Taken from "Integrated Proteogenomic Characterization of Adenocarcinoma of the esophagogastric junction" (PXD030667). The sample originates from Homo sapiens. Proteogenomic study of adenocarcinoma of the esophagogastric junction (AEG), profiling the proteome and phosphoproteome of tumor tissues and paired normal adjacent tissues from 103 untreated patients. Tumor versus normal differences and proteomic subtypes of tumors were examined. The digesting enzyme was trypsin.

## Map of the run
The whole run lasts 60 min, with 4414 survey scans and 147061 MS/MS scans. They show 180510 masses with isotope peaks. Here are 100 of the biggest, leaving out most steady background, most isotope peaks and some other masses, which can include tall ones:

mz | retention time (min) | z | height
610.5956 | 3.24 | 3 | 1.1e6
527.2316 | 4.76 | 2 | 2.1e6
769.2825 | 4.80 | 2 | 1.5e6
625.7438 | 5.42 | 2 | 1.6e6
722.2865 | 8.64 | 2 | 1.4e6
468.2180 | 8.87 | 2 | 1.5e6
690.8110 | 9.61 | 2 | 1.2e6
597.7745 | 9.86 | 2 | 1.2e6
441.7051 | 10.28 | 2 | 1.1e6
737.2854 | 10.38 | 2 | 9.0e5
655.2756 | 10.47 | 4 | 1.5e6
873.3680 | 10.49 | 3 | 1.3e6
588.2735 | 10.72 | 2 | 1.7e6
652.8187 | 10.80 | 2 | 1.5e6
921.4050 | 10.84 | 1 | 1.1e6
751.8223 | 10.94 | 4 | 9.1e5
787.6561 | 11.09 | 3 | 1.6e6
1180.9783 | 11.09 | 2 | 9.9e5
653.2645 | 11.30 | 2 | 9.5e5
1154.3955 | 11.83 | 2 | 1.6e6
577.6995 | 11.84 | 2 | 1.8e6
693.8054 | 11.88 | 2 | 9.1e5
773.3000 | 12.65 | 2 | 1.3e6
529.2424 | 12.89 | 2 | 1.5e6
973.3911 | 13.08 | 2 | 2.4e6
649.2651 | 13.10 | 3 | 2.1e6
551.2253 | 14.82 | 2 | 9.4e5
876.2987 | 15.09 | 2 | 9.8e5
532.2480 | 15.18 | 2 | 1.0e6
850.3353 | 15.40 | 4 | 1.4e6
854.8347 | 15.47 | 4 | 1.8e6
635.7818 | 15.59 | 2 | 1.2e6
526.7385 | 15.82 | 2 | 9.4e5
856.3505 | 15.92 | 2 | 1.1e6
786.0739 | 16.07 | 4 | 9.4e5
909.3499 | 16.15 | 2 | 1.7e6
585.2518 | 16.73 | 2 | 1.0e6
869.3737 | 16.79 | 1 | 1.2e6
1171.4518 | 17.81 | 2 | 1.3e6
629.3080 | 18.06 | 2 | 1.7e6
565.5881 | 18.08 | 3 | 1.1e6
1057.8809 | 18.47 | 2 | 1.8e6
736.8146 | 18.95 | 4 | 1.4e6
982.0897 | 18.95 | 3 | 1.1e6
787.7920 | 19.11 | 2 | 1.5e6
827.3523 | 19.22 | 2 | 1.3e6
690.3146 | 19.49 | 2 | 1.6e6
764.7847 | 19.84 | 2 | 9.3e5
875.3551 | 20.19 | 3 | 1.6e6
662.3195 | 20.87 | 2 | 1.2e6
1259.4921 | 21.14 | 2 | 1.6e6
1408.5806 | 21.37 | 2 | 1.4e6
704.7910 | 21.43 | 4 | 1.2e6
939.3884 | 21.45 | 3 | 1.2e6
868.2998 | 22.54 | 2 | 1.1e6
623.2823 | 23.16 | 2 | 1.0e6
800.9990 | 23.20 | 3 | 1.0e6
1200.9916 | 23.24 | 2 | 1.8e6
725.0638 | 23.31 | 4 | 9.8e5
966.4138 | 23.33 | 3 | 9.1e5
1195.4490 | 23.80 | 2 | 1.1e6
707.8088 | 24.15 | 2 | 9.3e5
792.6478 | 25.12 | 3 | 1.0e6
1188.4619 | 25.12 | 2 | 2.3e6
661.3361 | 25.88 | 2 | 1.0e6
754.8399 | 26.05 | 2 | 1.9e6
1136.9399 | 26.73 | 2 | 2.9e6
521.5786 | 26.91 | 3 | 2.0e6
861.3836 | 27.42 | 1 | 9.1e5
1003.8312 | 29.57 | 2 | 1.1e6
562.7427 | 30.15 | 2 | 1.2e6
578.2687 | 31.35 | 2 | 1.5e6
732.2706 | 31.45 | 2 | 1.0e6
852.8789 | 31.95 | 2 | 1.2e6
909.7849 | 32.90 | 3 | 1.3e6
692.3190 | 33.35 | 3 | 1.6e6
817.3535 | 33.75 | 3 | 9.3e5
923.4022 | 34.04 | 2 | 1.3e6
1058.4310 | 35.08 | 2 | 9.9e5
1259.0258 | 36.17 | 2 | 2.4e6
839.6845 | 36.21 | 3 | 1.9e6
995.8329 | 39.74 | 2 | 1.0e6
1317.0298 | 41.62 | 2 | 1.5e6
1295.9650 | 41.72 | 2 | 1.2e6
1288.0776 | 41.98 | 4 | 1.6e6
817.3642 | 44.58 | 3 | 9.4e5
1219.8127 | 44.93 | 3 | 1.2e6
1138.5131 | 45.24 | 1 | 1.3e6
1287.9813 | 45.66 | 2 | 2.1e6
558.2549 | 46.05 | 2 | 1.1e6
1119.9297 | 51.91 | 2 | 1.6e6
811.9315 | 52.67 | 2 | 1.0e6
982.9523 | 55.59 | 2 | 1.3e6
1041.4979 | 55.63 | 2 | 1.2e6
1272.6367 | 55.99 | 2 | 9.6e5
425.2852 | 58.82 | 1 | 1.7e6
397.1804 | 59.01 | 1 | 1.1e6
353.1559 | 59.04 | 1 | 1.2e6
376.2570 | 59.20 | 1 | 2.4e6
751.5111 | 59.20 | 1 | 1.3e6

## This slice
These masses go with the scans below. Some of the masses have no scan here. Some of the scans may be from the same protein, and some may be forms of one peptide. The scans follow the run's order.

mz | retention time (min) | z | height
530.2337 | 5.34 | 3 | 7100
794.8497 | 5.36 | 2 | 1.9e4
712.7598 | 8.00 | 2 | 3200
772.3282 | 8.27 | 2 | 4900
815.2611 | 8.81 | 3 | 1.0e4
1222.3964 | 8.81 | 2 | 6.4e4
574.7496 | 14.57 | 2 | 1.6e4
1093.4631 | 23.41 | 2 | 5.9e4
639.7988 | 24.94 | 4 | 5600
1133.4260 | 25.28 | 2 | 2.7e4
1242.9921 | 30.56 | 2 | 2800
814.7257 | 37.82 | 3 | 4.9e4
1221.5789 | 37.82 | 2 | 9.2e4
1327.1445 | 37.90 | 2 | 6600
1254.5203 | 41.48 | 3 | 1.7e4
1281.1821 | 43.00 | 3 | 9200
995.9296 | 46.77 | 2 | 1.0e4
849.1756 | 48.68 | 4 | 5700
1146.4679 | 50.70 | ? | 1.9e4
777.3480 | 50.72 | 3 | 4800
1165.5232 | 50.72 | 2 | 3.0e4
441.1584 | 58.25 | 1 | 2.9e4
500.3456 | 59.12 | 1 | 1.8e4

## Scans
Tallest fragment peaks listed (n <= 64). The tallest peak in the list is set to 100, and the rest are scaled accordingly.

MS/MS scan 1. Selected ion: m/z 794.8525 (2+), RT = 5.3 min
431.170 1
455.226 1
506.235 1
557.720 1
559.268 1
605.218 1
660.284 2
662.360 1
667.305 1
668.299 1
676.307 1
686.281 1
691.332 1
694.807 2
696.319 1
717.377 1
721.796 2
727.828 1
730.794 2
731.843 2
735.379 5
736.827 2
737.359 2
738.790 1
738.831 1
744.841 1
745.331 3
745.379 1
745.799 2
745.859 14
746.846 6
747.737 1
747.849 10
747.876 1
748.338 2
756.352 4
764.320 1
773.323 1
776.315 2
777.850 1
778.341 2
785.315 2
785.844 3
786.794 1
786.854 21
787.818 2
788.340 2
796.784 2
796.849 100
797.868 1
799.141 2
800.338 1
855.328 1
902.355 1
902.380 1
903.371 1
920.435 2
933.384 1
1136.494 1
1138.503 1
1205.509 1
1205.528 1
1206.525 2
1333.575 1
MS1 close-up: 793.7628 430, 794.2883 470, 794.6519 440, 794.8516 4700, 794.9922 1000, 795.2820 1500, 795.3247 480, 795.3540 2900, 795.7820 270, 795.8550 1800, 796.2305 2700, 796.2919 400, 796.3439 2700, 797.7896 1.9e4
Peptide matches: {"AETEKQS[+79.9663]PPHGEAK": 0.99}
From: Brefeldin A-inhibited guanine nucleotide-exchange protein 1 (ARFGEF1, Q9Y6D6)
Annotation:
m/z 431.170: b4
m/z 559.268: b5
m/z 686.281: b12²⁺
m/z 694.807: y12²⁺
m/z 717.377: y7-H2O
m/z 721.796: b13²⁺
m/z 735.379: y7
m/z 745.859: precursor-H3PO4²⁺
m/z 756.352: b7-H3PO4
m/z 785.844: precursor-H2O²⁺
m/z 902.380: y8
m/z 933.384: b8-H2O

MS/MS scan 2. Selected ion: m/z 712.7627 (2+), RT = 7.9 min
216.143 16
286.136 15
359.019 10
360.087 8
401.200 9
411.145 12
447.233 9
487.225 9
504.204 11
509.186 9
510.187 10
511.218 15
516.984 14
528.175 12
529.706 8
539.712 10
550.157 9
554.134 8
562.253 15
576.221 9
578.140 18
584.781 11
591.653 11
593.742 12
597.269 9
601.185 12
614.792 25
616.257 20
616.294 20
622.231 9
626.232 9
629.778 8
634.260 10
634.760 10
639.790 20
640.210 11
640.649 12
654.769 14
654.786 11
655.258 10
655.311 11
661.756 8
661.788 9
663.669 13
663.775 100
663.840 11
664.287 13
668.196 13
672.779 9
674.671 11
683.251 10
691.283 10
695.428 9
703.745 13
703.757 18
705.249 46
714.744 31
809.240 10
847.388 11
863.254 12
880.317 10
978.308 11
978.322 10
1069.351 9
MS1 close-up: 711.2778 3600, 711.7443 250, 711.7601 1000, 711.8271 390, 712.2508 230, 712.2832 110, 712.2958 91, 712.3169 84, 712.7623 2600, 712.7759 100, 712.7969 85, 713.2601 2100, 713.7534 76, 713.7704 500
Peptide matches: {"S[+79.9663]RSS[+79.9663]PSTDHYK": 0.45, "SRS[+79.9663]S[+79.9663]PSTDHYK": 0.35, "S[+79.9663]RS[+79.9663]SPSTDHYK": 0.15}
Positional isomers that this scan does not fully resolve.
From: Protein Shroom2 (SHROOM2, Q13796)
Annotation (top candidate):
m/z 286.136: internal PST
m/z 411.145: b3
m/z 447.233: y3
m/z 509.186: b9-H3PO4²⁺
m/z 562.253: y4
m/z 578.140: b4
m/z 663.775: precursor-H3PO4²⁺
m/z 703.757: precursor-H2O²⁺
m/z 847.388: y7
m/z 863.254: b7
m/z 880.317: b8-H3PO4
m/z 978.308: b8

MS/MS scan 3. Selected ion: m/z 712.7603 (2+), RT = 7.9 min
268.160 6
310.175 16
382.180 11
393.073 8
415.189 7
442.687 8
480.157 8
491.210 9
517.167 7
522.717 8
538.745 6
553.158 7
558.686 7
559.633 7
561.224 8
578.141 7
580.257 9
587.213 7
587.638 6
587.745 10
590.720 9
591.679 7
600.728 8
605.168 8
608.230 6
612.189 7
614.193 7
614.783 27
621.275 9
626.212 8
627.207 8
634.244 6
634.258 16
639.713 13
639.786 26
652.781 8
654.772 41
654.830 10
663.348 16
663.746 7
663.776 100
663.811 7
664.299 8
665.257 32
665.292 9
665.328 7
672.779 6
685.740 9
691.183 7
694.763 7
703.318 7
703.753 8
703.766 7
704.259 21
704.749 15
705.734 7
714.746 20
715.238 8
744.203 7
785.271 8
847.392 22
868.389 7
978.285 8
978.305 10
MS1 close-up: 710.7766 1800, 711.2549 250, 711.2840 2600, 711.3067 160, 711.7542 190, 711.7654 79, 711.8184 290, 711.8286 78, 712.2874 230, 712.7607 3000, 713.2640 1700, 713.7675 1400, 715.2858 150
Peptide matches: {"S[+79.9663]RSS[+79.9663]PSTDHYK": 0.50, "SRS[+79.9663]S[+79.9663]PSTDHYK": 0.25, "S[+79.9663]RS[+79.9663]SPSTDHYK": 0.10}
Positional isomers that this scan does not fully resolve.
From: Protein Shroom2 (SHROOM2, Q13796)
Annotation (top candidate):
m/z 310.175: y2
m/z 415.189: y7-H2O²⁺
m/z 480.157: b4-H3PO4
m/z 578.141: b4
m/z 590.720: b10-H3PO4²⁺
m/z 639.713: b10²⁺
m/z 663.776: precursor-H3PO4²⁺
m/z 703.766: precursor-H2O²⁺
m/z 704.259: precursor-NH3²⁺
m/z 744.203: b6-H2O
m/z 847.392: y7
m/z 978.305: b8

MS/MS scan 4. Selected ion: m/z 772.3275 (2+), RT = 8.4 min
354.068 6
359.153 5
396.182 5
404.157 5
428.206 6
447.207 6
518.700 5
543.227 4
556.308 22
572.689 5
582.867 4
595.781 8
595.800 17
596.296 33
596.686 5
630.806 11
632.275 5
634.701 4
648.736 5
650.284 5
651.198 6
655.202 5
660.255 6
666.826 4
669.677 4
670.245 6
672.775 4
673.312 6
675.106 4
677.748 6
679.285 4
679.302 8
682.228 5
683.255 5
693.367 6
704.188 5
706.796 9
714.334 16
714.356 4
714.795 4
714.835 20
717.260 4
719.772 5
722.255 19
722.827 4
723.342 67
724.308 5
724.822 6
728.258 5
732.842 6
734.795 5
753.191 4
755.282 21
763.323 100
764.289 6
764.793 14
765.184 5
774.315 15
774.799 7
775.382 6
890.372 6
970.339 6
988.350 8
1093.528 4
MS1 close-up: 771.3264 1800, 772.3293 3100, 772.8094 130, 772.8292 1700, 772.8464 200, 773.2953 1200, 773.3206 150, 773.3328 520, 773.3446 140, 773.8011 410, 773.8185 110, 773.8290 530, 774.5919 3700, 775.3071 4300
Peptide matches: {"EGS[+79.9663]PGSQQHPPSQK": 0.90}
From: Protein Shroom2 (SHROOM2, Q13796)
Annotation:
m/z 354.068: b3
m/z 556.308: y5
m/z 595.800: y11²⁺
m/z 650.284: b13-H3PO4²⁺
m/z 679.302: y12²⁺
m/z 693.367: y6
m/z 723.342: precursor-H3PO4²⁺
m/z 763.323: precursor-H2O²⁺
m/z 890.372: b9-H3PO4
m/z 970.339: b9-H2O
m/z 988.350: b9
m/z 1093.528: y10

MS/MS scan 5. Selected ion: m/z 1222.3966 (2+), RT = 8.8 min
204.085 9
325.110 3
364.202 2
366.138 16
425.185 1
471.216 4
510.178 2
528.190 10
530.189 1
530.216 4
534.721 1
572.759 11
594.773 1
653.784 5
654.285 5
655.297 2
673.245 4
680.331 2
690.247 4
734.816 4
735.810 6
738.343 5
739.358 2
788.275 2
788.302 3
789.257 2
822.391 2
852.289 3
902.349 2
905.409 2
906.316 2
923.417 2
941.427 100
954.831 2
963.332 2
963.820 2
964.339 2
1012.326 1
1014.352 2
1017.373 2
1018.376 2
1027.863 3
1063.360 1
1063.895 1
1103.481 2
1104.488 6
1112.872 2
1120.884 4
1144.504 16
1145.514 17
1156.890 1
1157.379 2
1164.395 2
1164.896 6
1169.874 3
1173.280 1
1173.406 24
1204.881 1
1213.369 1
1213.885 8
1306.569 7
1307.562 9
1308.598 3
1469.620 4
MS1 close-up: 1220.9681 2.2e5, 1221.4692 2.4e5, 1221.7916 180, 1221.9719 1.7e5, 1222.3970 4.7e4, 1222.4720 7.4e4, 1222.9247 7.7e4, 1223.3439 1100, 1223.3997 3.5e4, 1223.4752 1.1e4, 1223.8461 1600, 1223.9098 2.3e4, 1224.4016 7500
Peptide matches: {"REEDEENDNDNES[+79.9663]DHDEADS": 0.99}
From: Chromatin accessibility complex protein 1 (CHRAC1, Q9NRG0)
Annotation:
m/z 530.216: b4
m/z 673.245: y6
m/z 788.275: y7
m/z 788.302: b6
m/z 902.349: b7
m/z 963.332: b16-H3PO4²⁺
m/z 1012.326: b16²⁺
m/z 1017.373: b8
m/z 1018.376: b8 13C
m/z 1027.863: b17-H3PO4²⁺
m/z 1063.360: b18-H3PO4²⁺
m/z 1120.884: b19-H3PO4²⁺
m/z 1169.874: b19²⁺
m/z 1173.406: precursor-H3PO4²⁺
m/z 1213.885: precursor-NH3²⁺

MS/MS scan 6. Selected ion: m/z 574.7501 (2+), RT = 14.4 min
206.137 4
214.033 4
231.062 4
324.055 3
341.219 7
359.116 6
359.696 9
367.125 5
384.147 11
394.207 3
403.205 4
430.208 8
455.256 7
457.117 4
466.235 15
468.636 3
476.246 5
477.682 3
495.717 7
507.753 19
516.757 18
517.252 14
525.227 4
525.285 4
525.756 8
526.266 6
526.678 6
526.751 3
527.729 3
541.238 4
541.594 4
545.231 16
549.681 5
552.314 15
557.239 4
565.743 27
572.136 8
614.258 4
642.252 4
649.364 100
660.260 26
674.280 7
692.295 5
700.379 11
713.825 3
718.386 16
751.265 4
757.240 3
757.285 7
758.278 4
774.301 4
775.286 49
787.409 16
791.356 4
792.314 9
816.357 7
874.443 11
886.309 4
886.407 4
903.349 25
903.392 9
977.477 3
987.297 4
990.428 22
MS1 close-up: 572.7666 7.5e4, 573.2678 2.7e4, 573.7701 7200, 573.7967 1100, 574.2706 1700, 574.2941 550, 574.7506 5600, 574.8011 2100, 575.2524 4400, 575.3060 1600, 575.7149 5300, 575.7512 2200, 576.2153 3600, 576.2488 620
Peptide matches: not identified
Some peaks fit a peptide that may have been co-isolated: KDWDDDQND (2+, m/z 575.71): b3 430.208, b4 545.231, b5 660.260, b6 775.286, b7 903.349

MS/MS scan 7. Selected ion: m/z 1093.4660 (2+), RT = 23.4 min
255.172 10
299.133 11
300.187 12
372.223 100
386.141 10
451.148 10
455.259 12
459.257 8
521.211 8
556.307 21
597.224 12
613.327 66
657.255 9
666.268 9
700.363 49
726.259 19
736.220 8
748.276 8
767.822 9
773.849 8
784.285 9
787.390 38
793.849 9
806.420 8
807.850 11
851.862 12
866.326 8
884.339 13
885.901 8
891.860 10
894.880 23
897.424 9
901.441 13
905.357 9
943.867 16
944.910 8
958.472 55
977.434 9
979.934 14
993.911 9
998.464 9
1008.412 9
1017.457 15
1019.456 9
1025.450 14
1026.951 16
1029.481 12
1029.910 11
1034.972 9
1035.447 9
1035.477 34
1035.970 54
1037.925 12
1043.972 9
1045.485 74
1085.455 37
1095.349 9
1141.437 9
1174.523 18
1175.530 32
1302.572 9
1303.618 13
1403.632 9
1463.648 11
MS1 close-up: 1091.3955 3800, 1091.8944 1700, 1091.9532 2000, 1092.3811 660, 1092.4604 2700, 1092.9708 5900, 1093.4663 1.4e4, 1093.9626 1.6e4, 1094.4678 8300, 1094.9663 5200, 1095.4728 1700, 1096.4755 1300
Peptide matches: {"LSVSS[+79.9663]NDTQESGNSSGPSPGAK": 0.70, "LSVS[+79.9663]SNDTQESGNSSGPSPGAK": 0.25}
Positional isomers that this scan does not fully resolve.
From: Brefeldin A-inhibited guanine nucleotide-exchange protein 1 (ARFGEF1, Q9Y6D6)
Annotation (top candidate):
m/z 300.187: b3
m/z 372.223: y4
m/z 459.257: y5
m/z 556.307: y6
m/z 613.327: y7
m/z 700.363: y8
m/z 787.390: y9
m/z 807.850: y17-H2O²⁺
m/z 866.326: b8-H2O
m/z 884.339: b8
m/z 894.880: y19-H3PO4²⁺
m/z 901.441: y10
m/z 943.867: y19²⁺
m/z 958.472: y11
m/z 1045.485: y12
m/z 1141.437: b10
m/z 1174.523: y13
m/z 1302.572: y14
m/z 1403.632: y15

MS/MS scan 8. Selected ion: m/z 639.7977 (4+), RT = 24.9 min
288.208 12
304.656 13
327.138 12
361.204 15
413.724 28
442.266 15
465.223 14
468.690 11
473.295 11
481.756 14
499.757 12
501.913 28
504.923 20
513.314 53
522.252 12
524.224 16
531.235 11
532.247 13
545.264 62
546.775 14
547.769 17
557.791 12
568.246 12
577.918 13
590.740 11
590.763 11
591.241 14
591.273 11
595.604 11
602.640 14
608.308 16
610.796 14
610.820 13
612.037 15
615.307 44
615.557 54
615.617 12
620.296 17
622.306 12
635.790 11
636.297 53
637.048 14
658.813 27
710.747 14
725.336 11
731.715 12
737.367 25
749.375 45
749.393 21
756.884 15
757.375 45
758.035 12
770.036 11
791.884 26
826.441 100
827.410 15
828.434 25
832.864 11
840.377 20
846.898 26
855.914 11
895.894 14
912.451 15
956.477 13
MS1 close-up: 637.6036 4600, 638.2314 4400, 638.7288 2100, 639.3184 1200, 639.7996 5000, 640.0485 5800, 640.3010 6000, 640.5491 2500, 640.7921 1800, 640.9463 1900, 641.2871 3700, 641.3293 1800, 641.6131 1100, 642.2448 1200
Peptide matches: {"[-17.0265]-QHHHLLQS[+79.9663]PVSHHEPESPQLR": 0.98}
From: Brefeldin A-inhibited guanine nucleotide-exchange protein 1 (ARFGEF1, Q9Y6D6)
Annotation:
m/z 288.208: y2
m/z 413.724: y7²⁺
m/z 504.923: y13³⁺
m/z 513.314: y4
m/z 522.252: b9-H3PO4²⁺
m/z 546.775: y9²⁺
m/z 608.308: a5
m/z 615.307: y10²⁺
m/z 636.297: b5
m/z 658.813: y11²⁺
m/z 749.393: b6
m/z 756.884: y13²⁺
m/z 770.036: y19³⁺
m/z 826.441: y7
m/z 840.377: y14²⁺
m/z 895.894: y15-NH3²⁺

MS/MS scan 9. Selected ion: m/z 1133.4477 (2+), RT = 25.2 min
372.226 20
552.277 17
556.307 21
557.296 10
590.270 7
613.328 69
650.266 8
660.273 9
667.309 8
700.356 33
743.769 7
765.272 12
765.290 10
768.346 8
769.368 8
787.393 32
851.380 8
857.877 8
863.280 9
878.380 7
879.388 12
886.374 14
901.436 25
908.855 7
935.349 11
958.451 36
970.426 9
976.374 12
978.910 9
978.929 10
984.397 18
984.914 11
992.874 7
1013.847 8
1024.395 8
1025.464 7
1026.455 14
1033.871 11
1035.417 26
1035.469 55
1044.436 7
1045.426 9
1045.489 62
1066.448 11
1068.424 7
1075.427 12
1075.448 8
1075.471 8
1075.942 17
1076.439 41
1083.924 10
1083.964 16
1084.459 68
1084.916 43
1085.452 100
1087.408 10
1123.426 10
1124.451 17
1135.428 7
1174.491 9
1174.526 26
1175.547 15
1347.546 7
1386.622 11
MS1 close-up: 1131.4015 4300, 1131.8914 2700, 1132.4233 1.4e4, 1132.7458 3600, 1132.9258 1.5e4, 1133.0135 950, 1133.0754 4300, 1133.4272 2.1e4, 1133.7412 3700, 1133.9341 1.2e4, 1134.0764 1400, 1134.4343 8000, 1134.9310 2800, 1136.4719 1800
Peptide matches: {"LSVS[+79.9663]S[+79.9663]NDTQESGNSSGPSPGAK": 0.55, "LSVS[+79.9663]SNDT[+79.9663]QESGNSSGPSPGAK": 0.15, "LS[+79.9663]VSS[+79.9663]NDTQESGNSSGPSPGAK": 0.10, "LSVSS[+79.9663]NDT[+79.9663]QESGNSSGPSPGAK": 0.05}
Positional isomers that this scan does not fully resolve.
From: Brefeldin A-inhibited guanine nucleotide-exchange protein 1 (ARFGEF1, Q9Y6D6)
Annotation (top candidate):
m/z 372.226: y4
m/z 556.307: y6
m/z 613.328: y7
m/z 700.356: y8
m/z 765.290: b7-H3PO4
m/z 787.393: y9
m/z 901.436: y10
m/z 958.451: y11
m/z 984.397: y20-H3PO4²⁺
m/z 1024.395: y20-H2O²⁺
m/z 1045.489: y12
m/z 1084.459: precursor-H3PO4²⁺
m/z 1123.426: b10-H3PO4
m/z 1124.451: precursor-H2O²⁺
m/z 1174.526: y13
m/z 1386.622: y15-NH3

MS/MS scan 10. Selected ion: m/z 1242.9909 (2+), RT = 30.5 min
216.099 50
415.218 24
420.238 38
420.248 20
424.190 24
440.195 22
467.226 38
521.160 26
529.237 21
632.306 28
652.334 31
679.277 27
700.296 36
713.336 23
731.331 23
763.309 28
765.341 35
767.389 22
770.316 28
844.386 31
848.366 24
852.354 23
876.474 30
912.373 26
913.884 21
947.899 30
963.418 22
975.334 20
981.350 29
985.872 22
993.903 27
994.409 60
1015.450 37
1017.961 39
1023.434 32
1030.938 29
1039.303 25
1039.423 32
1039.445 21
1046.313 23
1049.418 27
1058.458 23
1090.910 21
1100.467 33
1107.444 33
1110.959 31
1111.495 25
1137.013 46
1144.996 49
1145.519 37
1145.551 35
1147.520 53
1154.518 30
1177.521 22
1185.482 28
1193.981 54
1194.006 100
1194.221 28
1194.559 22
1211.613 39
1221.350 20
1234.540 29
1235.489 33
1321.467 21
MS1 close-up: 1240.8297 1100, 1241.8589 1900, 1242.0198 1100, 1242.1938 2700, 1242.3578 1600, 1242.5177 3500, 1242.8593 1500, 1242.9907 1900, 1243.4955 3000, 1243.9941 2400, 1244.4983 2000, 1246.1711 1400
Peptide matches: {"S[+79.9663]WKPC[+57.0215]LS[+79.9663]PKSDC[+57.0215]ENSETATK": 0.30, "S[+79.9663]WKPC[+57.0215]LSPKS[+79.9663]DC[+57.0215]ENSETATK": 0.25, "S[+79.9663]WKPC[+57.0215]LSPKSDC[+57.0215]ENS[+79.9663]ETATK": 0.05}
Positional isomers that this scan does not fully resolve.
From: Zinc finger protein 397 (ZNF397, Q8NF99), if the peptide is right
Annotation (top candidate):
m/z 420.248: y4
m/z 852.354: b6
m/z 993.903: y17-NH3²⁺
m/z 994.409: y17-NH3²⁺ 13C
m/z 1039.445: y9
m/z 1194.006: precursor-H3PO4²⁺

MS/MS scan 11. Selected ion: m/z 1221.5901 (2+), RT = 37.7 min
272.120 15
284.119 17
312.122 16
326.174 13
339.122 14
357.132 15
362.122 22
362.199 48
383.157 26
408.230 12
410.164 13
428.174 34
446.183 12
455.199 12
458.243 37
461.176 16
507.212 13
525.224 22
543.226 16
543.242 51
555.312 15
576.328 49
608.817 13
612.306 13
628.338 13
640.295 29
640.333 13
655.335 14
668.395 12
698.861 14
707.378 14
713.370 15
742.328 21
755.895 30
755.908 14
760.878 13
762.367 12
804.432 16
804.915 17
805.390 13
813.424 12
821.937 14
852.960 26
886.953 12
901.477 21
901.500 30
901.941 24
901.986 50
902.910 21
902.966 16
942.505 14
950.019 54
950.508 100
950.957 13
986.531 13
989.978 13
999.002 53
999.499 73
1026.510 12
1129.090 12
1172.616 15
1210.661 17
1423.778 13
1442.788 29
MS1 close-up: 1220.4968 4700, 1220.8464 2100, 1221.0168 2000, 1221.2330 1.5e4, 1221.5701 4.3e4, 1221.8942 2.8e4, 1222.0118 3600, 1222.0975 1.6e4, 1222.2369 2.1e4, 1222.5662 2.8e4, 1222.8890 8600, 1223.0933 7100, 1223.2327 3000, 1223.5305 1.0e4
Peptide matches: {"SGETAPPPPSPVS[+79.9663]EKPLDTISQK": 0.75, "SGETAPPPPS[+79.9663]PVSEKPLDTISQK": 0.10}
Positional isomers that this scan does not fully resolve.
From: Brefeldin A-inhibited guanine nucleotide-exchange protein 1 (ARFGEF1, Q9Y6D6)
Annotation (top candidate):
m/z 357.132: b4-H2O
m/z 362.199: y3
m/z 428.174: b5-H2O
m/z 446.183: b5
m/z 525.224: b6-H2O
m/z 543.242: b6
m/z 576.328: y5
m/z 640.295: b7
m/z 755.908: y14-H3PO4²⁺
m/z 804.432: y7
m/z 852.960: y16-H3PO4²⁺
m/z 901.477: y17-H3PO4²⁺
m/z 901.500: y8
m/z 901.941: y16²⁺
m/z 950.019: y18-H3PO4²⁺
m/z 989.978: y18-H2O²⁺
m/z 999.002: y18²⁺
m/z 999.499: y18²⁺ 13C
m/z 1129.090: y22-H3PO4²⁺
m/z 1172.616: precursor-H3PO4²⁺
m/z 1423.778: y13-H3PO4

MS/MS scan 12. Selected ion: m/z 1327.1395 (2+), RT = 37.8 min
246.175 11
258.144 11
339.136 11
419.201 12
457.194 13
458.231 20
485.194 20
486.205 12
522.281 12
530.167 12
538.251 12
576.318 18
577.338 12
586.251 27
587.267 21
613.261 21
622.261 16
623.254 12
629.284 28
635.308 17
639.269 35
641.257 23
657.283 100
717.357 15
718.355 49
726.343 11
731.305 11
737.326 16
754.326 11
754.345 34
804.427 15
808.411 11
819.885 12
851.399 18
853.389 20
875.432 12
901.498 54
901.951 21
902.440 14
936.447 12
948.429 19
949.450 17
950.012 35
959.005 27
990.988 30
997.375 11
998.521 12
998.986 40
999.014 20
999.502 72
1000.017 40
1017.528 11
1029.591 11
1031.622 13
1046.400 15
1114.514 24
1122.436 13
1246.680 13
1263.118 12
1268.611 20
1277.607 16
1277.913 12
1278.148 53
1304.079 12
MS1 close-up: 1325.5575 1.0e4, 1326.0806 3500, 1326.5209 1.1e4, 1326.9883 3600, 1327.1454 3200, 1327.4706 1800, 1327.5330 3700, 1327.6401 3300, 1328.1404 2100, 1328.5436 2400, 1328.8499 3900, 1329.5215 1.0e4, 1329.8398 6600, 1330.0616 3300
Peptide matches: {"PNSGETAPPPPSPVS[+79.9663]EKPLDTISQK": 0.50, "PNSGETAPPPPS[+79.9663]PVSEKPLDTISQK": 0.40}
Positional isomers that this scan does not fully resolve.
From: Brefeldin A-inhibited guanine nucleotide-exchange protein 1 (ARFGEF1, Q9Y6D6)
Annotation (top candidate):
m/z 258.144: y2-NH3
m/z 339.136: b4-NH3
m/z 485.194: b5
m/z 586.251: b6
m/z 639.269: b7-H2O
m/z 657.283: b7
m/z 726.343: a8
m/z 754.345: b8
m/z 804.427: y15-H3PO4²⁺
m/z 851.399: b9
m/z 901.498: y8
m/z 901.951: y16²⁺
m/z 948.429: b10
m/z 950.012: y18-H3PO4²⁺
m/z 999.014: y18²⁺
m/z 1029.591: y9
m/z 1114.514: b12-H2O
m/z 1278.148: precursor-H3PO4²⁺

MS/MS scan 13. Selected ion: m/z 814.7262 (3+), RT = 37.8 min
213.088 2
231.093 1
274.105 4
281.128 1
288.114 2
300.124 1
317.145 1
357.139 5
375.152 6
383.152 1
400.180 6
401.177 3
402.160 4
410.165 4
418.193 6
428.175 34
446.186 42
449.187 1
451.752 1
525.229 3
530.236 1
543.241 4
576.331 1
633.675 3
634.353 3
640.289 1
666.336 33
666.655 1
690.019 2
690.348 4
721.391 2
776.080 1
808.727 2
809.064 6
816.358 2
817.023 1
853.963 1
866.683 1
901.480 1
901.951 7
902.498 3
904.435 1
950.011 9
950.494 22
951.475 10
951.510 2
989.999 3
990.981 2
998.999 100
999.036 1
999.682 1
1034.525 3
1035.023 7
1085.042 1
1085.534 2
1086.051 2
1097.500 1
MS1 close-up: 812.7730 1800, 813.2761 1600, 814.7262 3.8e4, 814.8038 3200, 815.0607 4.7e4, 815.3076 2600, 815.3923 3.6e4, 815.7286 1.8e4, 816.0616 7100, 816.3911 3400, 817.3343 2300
Peptide matches: {"SGETAPPPPS[+79.9663]PVSEKPLDTISQK": 0.75, "SGETAPPPPSPVS[+79.9663]EKPLDTISQK": 0.10}
Positional isomers that this scan does not fully resolve.
From: Brefeldin A-inhibited guanine nucleotide-exchange protein 1 (ARFGEF1, Q9Y6D6)
Annotation (top candidate):
m/z 274.105: b3
m/z 357.139: b4-H2O
m/z 375.152: b4
m/z 418.193: a5
m/z 428.175: b5-H2O
m/z 446.186: b5
m/z 525.229: b6-H2O
m/z 543.241: b6
m/z 576.331: y5
m/z 640.289: b7
m/z 721.391: y13²⁺
m/z 808.727: precursor-H2O³⁺
m/z 809.064: precursor-NH3³⁺
m/z 901.480: y17-H3PO4²⁺
m/z 901.951: y16²⁺
m/z 950.011: y18-H3PO4²⁺
m/z 950.494: y17²⁺
m/z 989.999: y18-H2O²⁺
m/z 998.999: y18²⁺
m/z 1034.525: y19²⁺
m/z 1035.023: y19²⁺ 13C
m/z 1085.042: y20²⁺

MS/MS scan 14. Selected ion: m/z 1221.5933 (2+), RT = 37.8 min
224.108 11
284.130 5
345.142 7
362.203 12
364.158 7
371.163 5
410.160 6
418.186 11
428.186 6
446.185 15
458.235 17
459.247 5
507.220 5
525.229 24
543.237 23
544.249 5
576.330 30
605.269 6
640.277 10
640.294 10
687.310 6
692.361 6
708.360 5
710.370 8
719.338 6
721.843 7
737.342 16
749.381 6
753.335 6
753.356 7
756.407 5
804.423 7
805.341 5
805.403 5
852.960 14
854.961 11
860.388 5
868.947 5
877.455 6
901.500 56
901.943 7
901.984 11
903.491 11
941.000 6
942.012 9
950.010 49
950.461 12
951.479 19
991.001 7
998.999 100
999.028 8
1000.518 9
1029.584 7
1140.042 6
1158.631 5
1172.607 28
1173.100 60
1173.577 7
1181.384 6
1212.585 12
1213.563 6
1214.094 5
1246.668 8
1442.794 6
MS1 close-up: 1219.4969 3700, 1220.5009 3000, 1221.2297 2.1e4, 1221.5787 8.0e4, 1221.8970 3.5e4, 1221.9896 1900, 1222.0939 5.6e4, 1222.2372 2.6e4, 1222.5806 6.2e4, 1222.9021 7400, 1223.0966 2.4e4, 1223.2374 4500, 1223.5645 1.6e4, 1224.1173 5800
Peptide matches: {"SGETAPPPPSPVS[+79.9663]EKPLDTISQK": 0.45, "SGETAPPPPS[+79.9663]PVSEKPLDTISQK": 0.45}
Positional isomers that this scan does not fully resolve.
From: Brefeldin A-inhibited guanine nucleotide-exchange protein 1 (ARFGEF1, Q9Y6D6)
Annotation (top candidate):
m/z 362.203: y3
m/z 446.185: b5
m/z 525.229: b6-H2O
m/z 543.237: b6
m/z 576.330: y5
m/z 640.294: b7
m/z 719.338: b8-H2O
m/z 737.342: b8
m/z 804.423: y15-H3PO4²⁺
m/z 852.960: y16-H3PO4²⁺
m/z 901.500: y8
m/z 901.943: y16²⁺
m/z 950.010: y18-H3PO4²⁺
m/z 950.461: y17²⁺
m/z 998.999: y18²⁺
m/z 1029.584: y9
m/z 1158.631: y10
m/z 1172.607: precursor-H3PO4²⁺
m/z 1173.100: precursor-H3PO4²⁺ 13C
m/z 1212.585: precursor-H2O²⁺

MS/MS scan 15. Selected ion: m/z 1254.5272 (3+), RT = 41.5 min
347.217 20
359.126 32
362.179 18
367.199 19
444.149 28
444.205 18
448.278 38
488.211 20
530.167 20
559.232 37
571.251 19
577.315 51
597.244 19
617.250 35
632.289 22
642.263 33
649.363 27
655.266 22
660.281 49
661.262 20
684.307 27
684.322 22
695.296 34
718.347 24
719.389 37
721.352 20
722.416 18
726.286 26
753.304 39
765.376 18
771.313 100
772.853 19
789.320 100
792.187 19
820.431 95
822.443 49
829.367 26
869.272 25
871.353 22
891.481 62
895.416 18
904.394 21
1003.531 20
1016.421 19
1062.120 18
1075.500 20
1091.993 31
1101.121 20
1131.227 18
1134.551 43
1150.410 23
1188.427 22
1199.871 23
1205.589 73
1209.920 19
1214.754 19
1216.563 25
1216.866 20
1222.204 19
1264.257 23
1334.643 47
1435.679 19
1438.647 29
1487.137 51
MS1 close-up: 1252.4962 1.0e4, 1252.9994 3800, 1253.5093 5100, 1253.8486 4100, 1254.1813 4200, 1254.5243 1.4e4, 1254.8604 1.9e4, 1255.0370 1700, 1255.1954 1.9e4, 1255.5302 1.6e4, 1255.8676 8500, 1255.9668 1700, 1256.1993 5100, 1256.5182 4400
Peptide matches: {"SLQDDTEPENGS[+79.9663]DISSAENEQTEADQATAAETLSK": 0.40, "SLQDDTEPENGSDIS[+79.9663]SAENEQTEADQATAAETLSK": 0.30, "SLQDDTEPENGSDISS[+79.9663]AENEQTEADQATAAETLSK": 0.20}
Positional isomers that this scan does not fully resolve.
From: Brefeldin A-inhibited guanine nucleotide-exchange protein 1 (ARFGEF1, Q9Y6D6)
Annotation (top candidate):
m/z 444.205: b4
m/z 448.278: y4
m/z 559.232: b5
m/z 577.315: y5
m/z 632.289: a6
m/z 642.263: b6-H2O
m/z 660.281: b6
m/z 718.347: y14²⁺
m/z 719.389: y7
m/z 771.313: b7-H2O
m/z 789.320: b7
m/z 820.431: y8
m/z 891.481: y9
m/z 895.416: y17-NH3²⁺
m/z 1134.551: y11
m/z 1205.589: y12
m/z 1334.643: y13
m/z 1435.679: y14
m/z 1487.137: y28²⁺

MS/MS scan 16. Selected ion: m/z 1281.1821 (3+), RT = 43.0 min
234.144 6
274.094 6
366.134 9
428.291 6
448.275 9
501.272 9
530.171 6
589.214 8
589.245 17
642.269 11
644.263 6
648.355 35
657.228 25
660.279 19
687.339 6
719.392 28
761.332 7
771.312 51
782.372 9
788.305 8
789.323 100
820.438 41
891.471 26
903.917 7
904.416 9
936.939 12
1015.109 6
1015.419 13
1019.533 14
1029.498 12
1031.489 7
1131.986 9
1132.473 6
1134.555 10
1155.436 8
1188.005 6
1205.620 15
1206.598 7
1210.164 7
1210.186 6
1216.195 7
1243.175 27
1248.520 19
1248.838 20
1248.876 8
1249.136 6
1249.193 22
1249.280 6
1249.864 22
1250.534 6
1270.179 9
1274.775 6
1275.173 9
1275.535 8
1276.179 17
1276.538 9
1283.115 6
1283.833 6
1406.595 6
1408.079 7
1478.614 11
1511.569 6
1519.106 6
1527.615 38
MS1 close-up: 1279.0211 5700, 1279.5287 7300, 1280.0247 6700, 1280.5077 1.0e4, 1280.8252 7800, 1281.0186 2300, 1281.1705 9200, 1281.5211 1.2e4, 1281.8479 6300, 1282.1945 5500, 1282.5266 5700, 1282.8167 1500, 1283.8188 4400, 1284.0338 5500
Peptide matches: {"SLQDDTEPENGS[+79.9663]DIS[+79.9663]SAENEQTEADQATAAETLSK": 0.25, "SLQDDTEPENGS[+79.9663]DISS[+79.9663]AENEQTEADQATAAETLSK": 0.20, "SLQDDTEPENGSDIS[+79.9663]S[+79.9663]AENEQTEADQATAAETLSK": 0.20, "SLQDDTEPENGS[+79.9663]DISSAENEQT[+79.9663]EADQATAAETLSK": 0.10}
Positional isomers that this scan does not fully resolve.
From: Brefeldin A-inhibited guanine nucleotide-exchange protein 1 (ARFGEF1, Q9Y6D6), if the peptide is right
Annotation (top candidate):
m/z 234.144: y2
m/z 448.275: y4
m/z 642.269: b6-H2O
m/z 648.355: y6
m/z 660.279: b6
m/z 719.392: y7
m/z 761.332: a7
m/z 771.312: b7-H2O
m/z 782.372: y15²⁺
m/z 789.323: b7
m/z 820.438: y8
m/z 891.471: y9
m/z 903.917: y17²⁺
m/z 904.416: y17²⁺ 13C
m/z 1015.419: b9
m/z 1019.533: y10
m/z 1134.555: y11
m/z 1248.520: precursor-H3PO4³⁺
m/z 1275.173: precursor-H2O³⁺

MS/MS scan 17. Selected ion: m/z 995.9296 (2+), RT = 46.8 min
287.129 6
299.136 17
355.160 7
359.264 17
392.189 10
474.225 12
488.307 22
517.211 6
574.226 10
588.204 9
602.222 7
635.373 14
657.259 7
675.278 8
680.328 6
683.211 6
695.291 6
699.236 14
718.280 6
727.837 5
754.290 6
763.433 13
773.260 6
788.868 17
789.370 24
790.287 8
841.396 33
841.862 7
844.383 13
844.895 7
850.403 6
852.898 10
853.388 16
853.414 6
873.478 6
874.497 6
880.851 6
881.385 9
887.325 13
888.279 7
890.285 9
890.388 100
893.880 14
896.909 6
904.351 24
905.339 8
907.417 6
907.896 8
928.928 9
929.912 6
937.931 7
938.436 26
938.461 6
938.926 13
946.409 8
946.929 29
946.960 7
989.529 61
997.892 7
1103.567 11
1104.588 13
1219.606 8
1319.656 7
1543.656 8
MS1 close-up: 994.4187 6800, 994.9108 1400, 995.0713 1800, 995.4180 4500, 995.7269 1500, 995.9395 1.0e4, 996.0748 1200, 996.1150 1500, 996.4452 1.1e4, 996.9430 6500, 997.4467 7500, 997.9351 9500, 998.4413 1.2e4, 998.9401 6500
Peptide matches: {"STQMS[+79.9663]GTDNPEQFEVLK": 0.95}
From: Brefeldin A-inhibited guanine nucleotide-exchange protein 1 (ARFGEF1, Q9Y6D6)
Annotation:
m/z 299.136: b3-H2O
m/z 355.160: internal PEQ
m/z 359.264: y3
m/z 488.307: y4
m/z 517.211: b5-H3PO4
m/z 574.226: b6-H3PO4
m/z 635.373: y5
m/z 675.278: b7-H3PO4
m/z 680.328: y12-NH3²⁺
m/z 763.433: y6
m/z 773.260: b7
m/z 788.868: y14-H3PO4²⁺
m/z 789.370: y14-H3PO4²⁺ 13C
m/z 852.898: y15-H3PO4²⁺
m/z 888.279: b8
m/z 904.351: b9-H3PO4
m/z 946.929: precursor-H3PO4²⁺
m/z 989.529: y8
m/z 1103.567: y9
m/z 1319.656: y11
m/z 1543.656: y13

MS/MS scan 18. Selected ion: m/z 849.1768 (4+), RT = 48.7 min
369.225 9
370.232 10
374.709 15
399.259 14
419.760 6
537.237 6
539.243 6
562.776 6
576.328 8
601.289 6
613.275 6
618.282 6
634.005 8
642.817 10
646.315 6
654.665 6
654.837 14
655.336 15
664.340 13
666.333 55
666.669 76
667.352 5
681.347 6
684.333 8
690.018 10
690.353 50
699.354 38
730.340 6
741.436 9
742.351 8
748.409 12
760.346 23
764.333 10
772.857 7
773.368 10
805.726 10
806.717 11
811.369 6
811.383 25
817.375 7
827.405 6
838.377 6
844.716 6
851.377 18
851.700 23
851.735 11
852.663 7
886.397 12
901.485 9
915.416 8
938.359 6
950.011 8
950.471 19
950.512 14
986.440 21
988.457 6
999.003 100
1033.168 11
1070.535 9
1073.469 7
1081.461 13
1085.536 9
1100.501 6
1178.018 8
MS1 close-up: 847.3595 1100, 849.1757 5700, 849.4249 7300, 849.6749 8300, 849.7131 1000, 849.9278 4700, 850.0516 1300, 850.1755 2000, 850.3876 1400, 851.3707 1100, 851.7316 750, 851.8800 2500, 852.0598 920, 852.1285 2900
Peptide matches: {"ALLTWRPNSGETAPPPPS[+79.9663]PVSEKPLDTISQK": 0.45, "ALLTWRPNSGETAPPPPSPVS[+79.9663]EKPLDTISQK": 0.15}
Positional isomers that this scan does not fully resolve.
From: Brefeldin A-inhibited guanine nucleotide-exchange protein 1 (ARFGEF1, Q9Y6D6), if the peptide is right
Annotation (top candidate):
m/z 399.259: b4
m/z 576.328: y5
m/z 654.837: b12-H2O²⁺
m/z 655.336: b12-NH3²⁺
m/z 666.333: y18³⁺
m/z 666.669: y18³⁺ 13C
m/z 690.018: y19³⁺
m/z 690.353: b13-H2O²⁺
m/z 699.354: b13²⁺
m/z 741.436: b6
m/z 901.485: y8
m/z 950.011: y18-H3PO4²⁺
m/z 950.471: y17²⁺
m/z 950.512: y18-H3PO4²⁺ 13C
m/z 999.003: y18²⁺
m/z 1070.535: y29³⁺

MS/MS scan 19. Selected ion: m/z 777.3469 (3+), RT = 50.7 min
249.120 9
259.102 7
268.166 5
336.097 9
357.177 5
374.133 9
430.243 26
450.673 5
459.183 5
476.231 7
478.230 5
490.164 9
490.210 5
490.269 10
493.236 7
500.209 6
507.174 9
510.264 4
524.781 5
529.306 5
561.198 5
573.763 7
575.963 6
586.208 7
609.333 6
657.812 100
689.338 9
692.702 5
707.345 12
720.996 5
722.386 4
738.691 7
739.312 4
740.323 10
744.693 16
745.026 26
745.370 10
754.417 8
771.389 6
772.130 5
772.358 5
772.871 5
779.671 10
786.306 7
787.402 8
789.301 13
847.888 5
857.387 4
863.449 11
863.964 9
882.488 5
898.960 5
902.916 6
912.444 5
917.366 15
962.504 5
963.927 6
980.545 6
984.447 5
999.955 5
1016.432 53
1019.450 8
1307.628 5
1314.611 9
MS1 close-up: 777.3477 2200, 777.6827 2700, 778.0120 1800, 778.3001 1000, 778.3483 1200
Peptide matches: {"EFDDPGQQVPAS[+79.9663]PQGPAVPWK": 0.99}
From: Zinc finger protein 397 (ZNF397, Q8NF99)
Annotation:
m/z 249.120: a2
m/z 268.166: internal VPA
m/z 336.097: internal PAS[+79.9663]
m/z 374.133: b3-H2O
m/z 430.243: y3
m/z 490.269: y9²⁺
m/z 507.174: b4
m/z 510.264: internal PGQQV
m/z 524.781: y10-H3PO4²⁺
m/z 529.306: y4
m/z 573.763: y10²⁺
m/z 586.208: b5-H2O
m/z 657.812: y12²⁺
m/z 707.345: y13²⁺
m/z 722.386: y14-H3PO4²⁺
m/z 744.693: precursor-H3PO4³⁺
m/z 745.026: precursor-H3PO4³⁺ 13C
m/z 754.417: y7
m/z 771.389: y14²⁺
m/z 789.301: b7
m/z 863.449: y17-H3PO4²⁺
m/z 882.488: y8
m/z 912.444: y17²⁺
m/z 917.366: b8
m/z 962.504: y9-NH3
m/z 1016.432: b9
m/z 1314.611: y12

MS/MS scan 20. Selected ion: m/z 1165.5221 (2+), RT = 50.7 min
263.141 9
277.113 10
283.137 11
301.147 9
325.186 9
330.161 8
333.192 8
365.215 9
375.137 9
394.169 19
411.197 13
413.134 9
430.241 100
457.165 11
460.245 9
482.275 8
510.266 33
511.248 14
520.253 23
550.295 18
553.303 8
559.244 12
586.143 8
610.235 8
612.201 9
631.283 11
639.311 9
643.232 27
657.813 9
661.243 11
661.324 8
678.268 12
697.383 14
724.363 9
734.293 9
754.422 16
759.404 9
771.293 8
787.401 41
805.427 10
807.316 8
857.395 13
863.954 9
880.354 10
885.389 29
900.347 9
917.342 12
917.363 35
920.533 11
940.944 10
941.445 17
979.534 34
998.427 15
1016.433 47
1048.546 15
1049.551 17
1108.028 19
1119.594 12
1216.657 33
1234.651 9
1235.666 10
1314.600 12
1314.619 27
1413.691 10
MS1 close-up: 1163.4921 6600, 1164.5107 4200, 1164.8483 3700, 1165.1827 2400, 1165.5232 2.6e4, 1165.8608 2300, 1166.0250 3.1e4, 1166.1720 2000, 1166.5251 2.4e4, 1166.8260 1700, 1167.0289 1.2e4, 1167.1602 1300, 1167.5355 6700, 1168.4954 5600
The same neutral mass as scan 19, in a different charge state and at about the same time. Recurring here: that scan's b8, b9, y3, y7, y12 and y12²⁺.
Peptide matches: {"EFDDPGQQVPAS[+79.9663]PQGPAVPWK": 0.99}
From: Zinc finger protein 397 (ZNF397, Q8NF99)
Annotation:
m/z 277.113: b2
m/z 283.137: internal PGQ
m/z 325.186: internal QVP
m/z 333.192: y2
m/z 365.215: internal PAVP
m/z 411.197: internal PGQQ
m/z 430.241: y3
m/z 510.266: internal PGQQV
m/z 550.295: internal PQGPAV
m/z 643.232: b6-H2O
m/z 657.813: y12²⁺
m/z 661.243: b6
m/z 754.422: y7
m/z 771.293: b7-H2O
m/z 900.347: b8-NH3
m/z 917.363: b8
m/z 979.534: y9
m/z 998.427: b9-H2O
m/z 1016.433: b9
m/z 1048.546: y10-H3PO4
m/z 1049.551: y10-H3PO4 13C
m/z 1119.594: y11-H3PO4
m/z 1216.657: y12-H3PO4
m/z 1314.619: y12
m/z 1413.691: y13

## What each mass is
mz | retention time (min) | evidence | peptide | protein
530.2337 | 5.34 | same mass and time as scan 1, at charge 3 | AETEKQS[+79.9663]PPHGEAK | ARFGEF1
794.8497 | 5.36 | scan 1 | AETEKQS[+79.9663]PPHGEAK | ARFGEF1
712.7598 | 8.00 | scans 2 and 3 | S[+79.9663]RSS[+79.9663]PSTDHYK (site uncertain) | SHROOM2
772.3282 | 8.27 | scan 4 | EGS[+79.9663]PGSQQHPPSQK | SHROOM2
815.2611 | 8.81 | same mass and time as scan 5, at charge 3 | REEDEENDNDNES[+79.9663]DHDEADS | CHRAC1
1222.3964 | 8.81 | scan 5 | REEDEENDNDNES[+79.9663]DHDEADS | CHRAC1
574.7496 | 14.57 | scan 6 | unknown | -
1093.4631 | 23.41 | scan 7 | LSVSS[+79.9663]NDTQESGNSSGPSPGAK (site uncertain) | ARFGEF1
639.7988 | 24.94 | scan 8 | [-17.0265]-QHHHLLQS[+79.9663]PVSHHEPESPQLR | ARFGEF1
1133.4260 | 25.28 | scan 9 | LSVS[+79.9663]S[+79.9663]NDTQESGNSSGPSPGAK (site uncertain) | ARFGEF1
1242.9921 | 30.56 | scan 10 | S[+79.9663]WKPC[+57.0215]LS[+79.9663]PKSDC[+57.0215]ENSETATK (only a guess) | ZNF397, if the peptide is right
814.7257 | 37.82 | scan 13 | SGETAPPPPS[+79.9663]PVSEKPLDTISQK (site uncertain) | ARFGEF1
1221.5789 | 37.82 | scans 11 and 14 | SGETAPPPPSPVS[+79.9663]EKPLDTISQK (site uncertain) | ARFGEF1
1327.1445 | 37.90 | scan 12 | PNSGETAPPPPSPVS[+79.9663]EKPLDTISQK (site uncertain) | ARFGEF1
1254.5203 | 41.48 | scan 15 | SLQDDTEPENGS[+79.9663]DISSAENEQTEADQATAAETLSK (site uncertain) | ARFGEF1
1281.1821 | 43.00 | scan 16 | SLQDDTEPENGS[+79.9663]DIS[+79.9663]SAENEQTEADQATAAETLSK (only a guess) | ARFGEF1, if the peptide is right
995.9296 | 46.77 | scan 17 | STQMS[+79.9663]GTDNPEQFEVLK | ARFGEF1
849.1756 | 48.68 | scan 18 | ALLTWRPNSGETAPPPPS[+79.9663]PVSEKPLDTISQK (only a guess) | ARFGEF1, if the peptide is right
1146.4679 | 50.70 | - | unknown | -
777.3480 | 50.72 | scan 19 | EFDDPGQQVPAS[+79.9663]PQGPAVPWK | ZNF397
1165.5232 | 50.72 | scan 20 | EFDDPGQQVPAS[+79.9663]PQGPAVPWK | ZNF397
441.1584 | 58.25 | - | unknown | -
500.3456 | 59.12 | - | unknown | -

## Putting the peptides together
- Scans 1, 7, 8, 9, 11, 12, 13, 14, 15 and 17: 7 peptides of Brefeldin A-inhibited guanine nucleotide-exchange protein 1 (ARFGEF1, Q9Y6D6). These scans cover residues 46-59, 227-247, 275-309, 393-414, 680-696 and 1544-1568 of its 1849 residues. Scans 16 and 18 may belong here too.
- Scans 2, 3 and 4: 2 peptides of Protein Shroom2 (SHROOM2, Q13796). These scans cover residues 919-929 and 972-985 of its 1616 residues.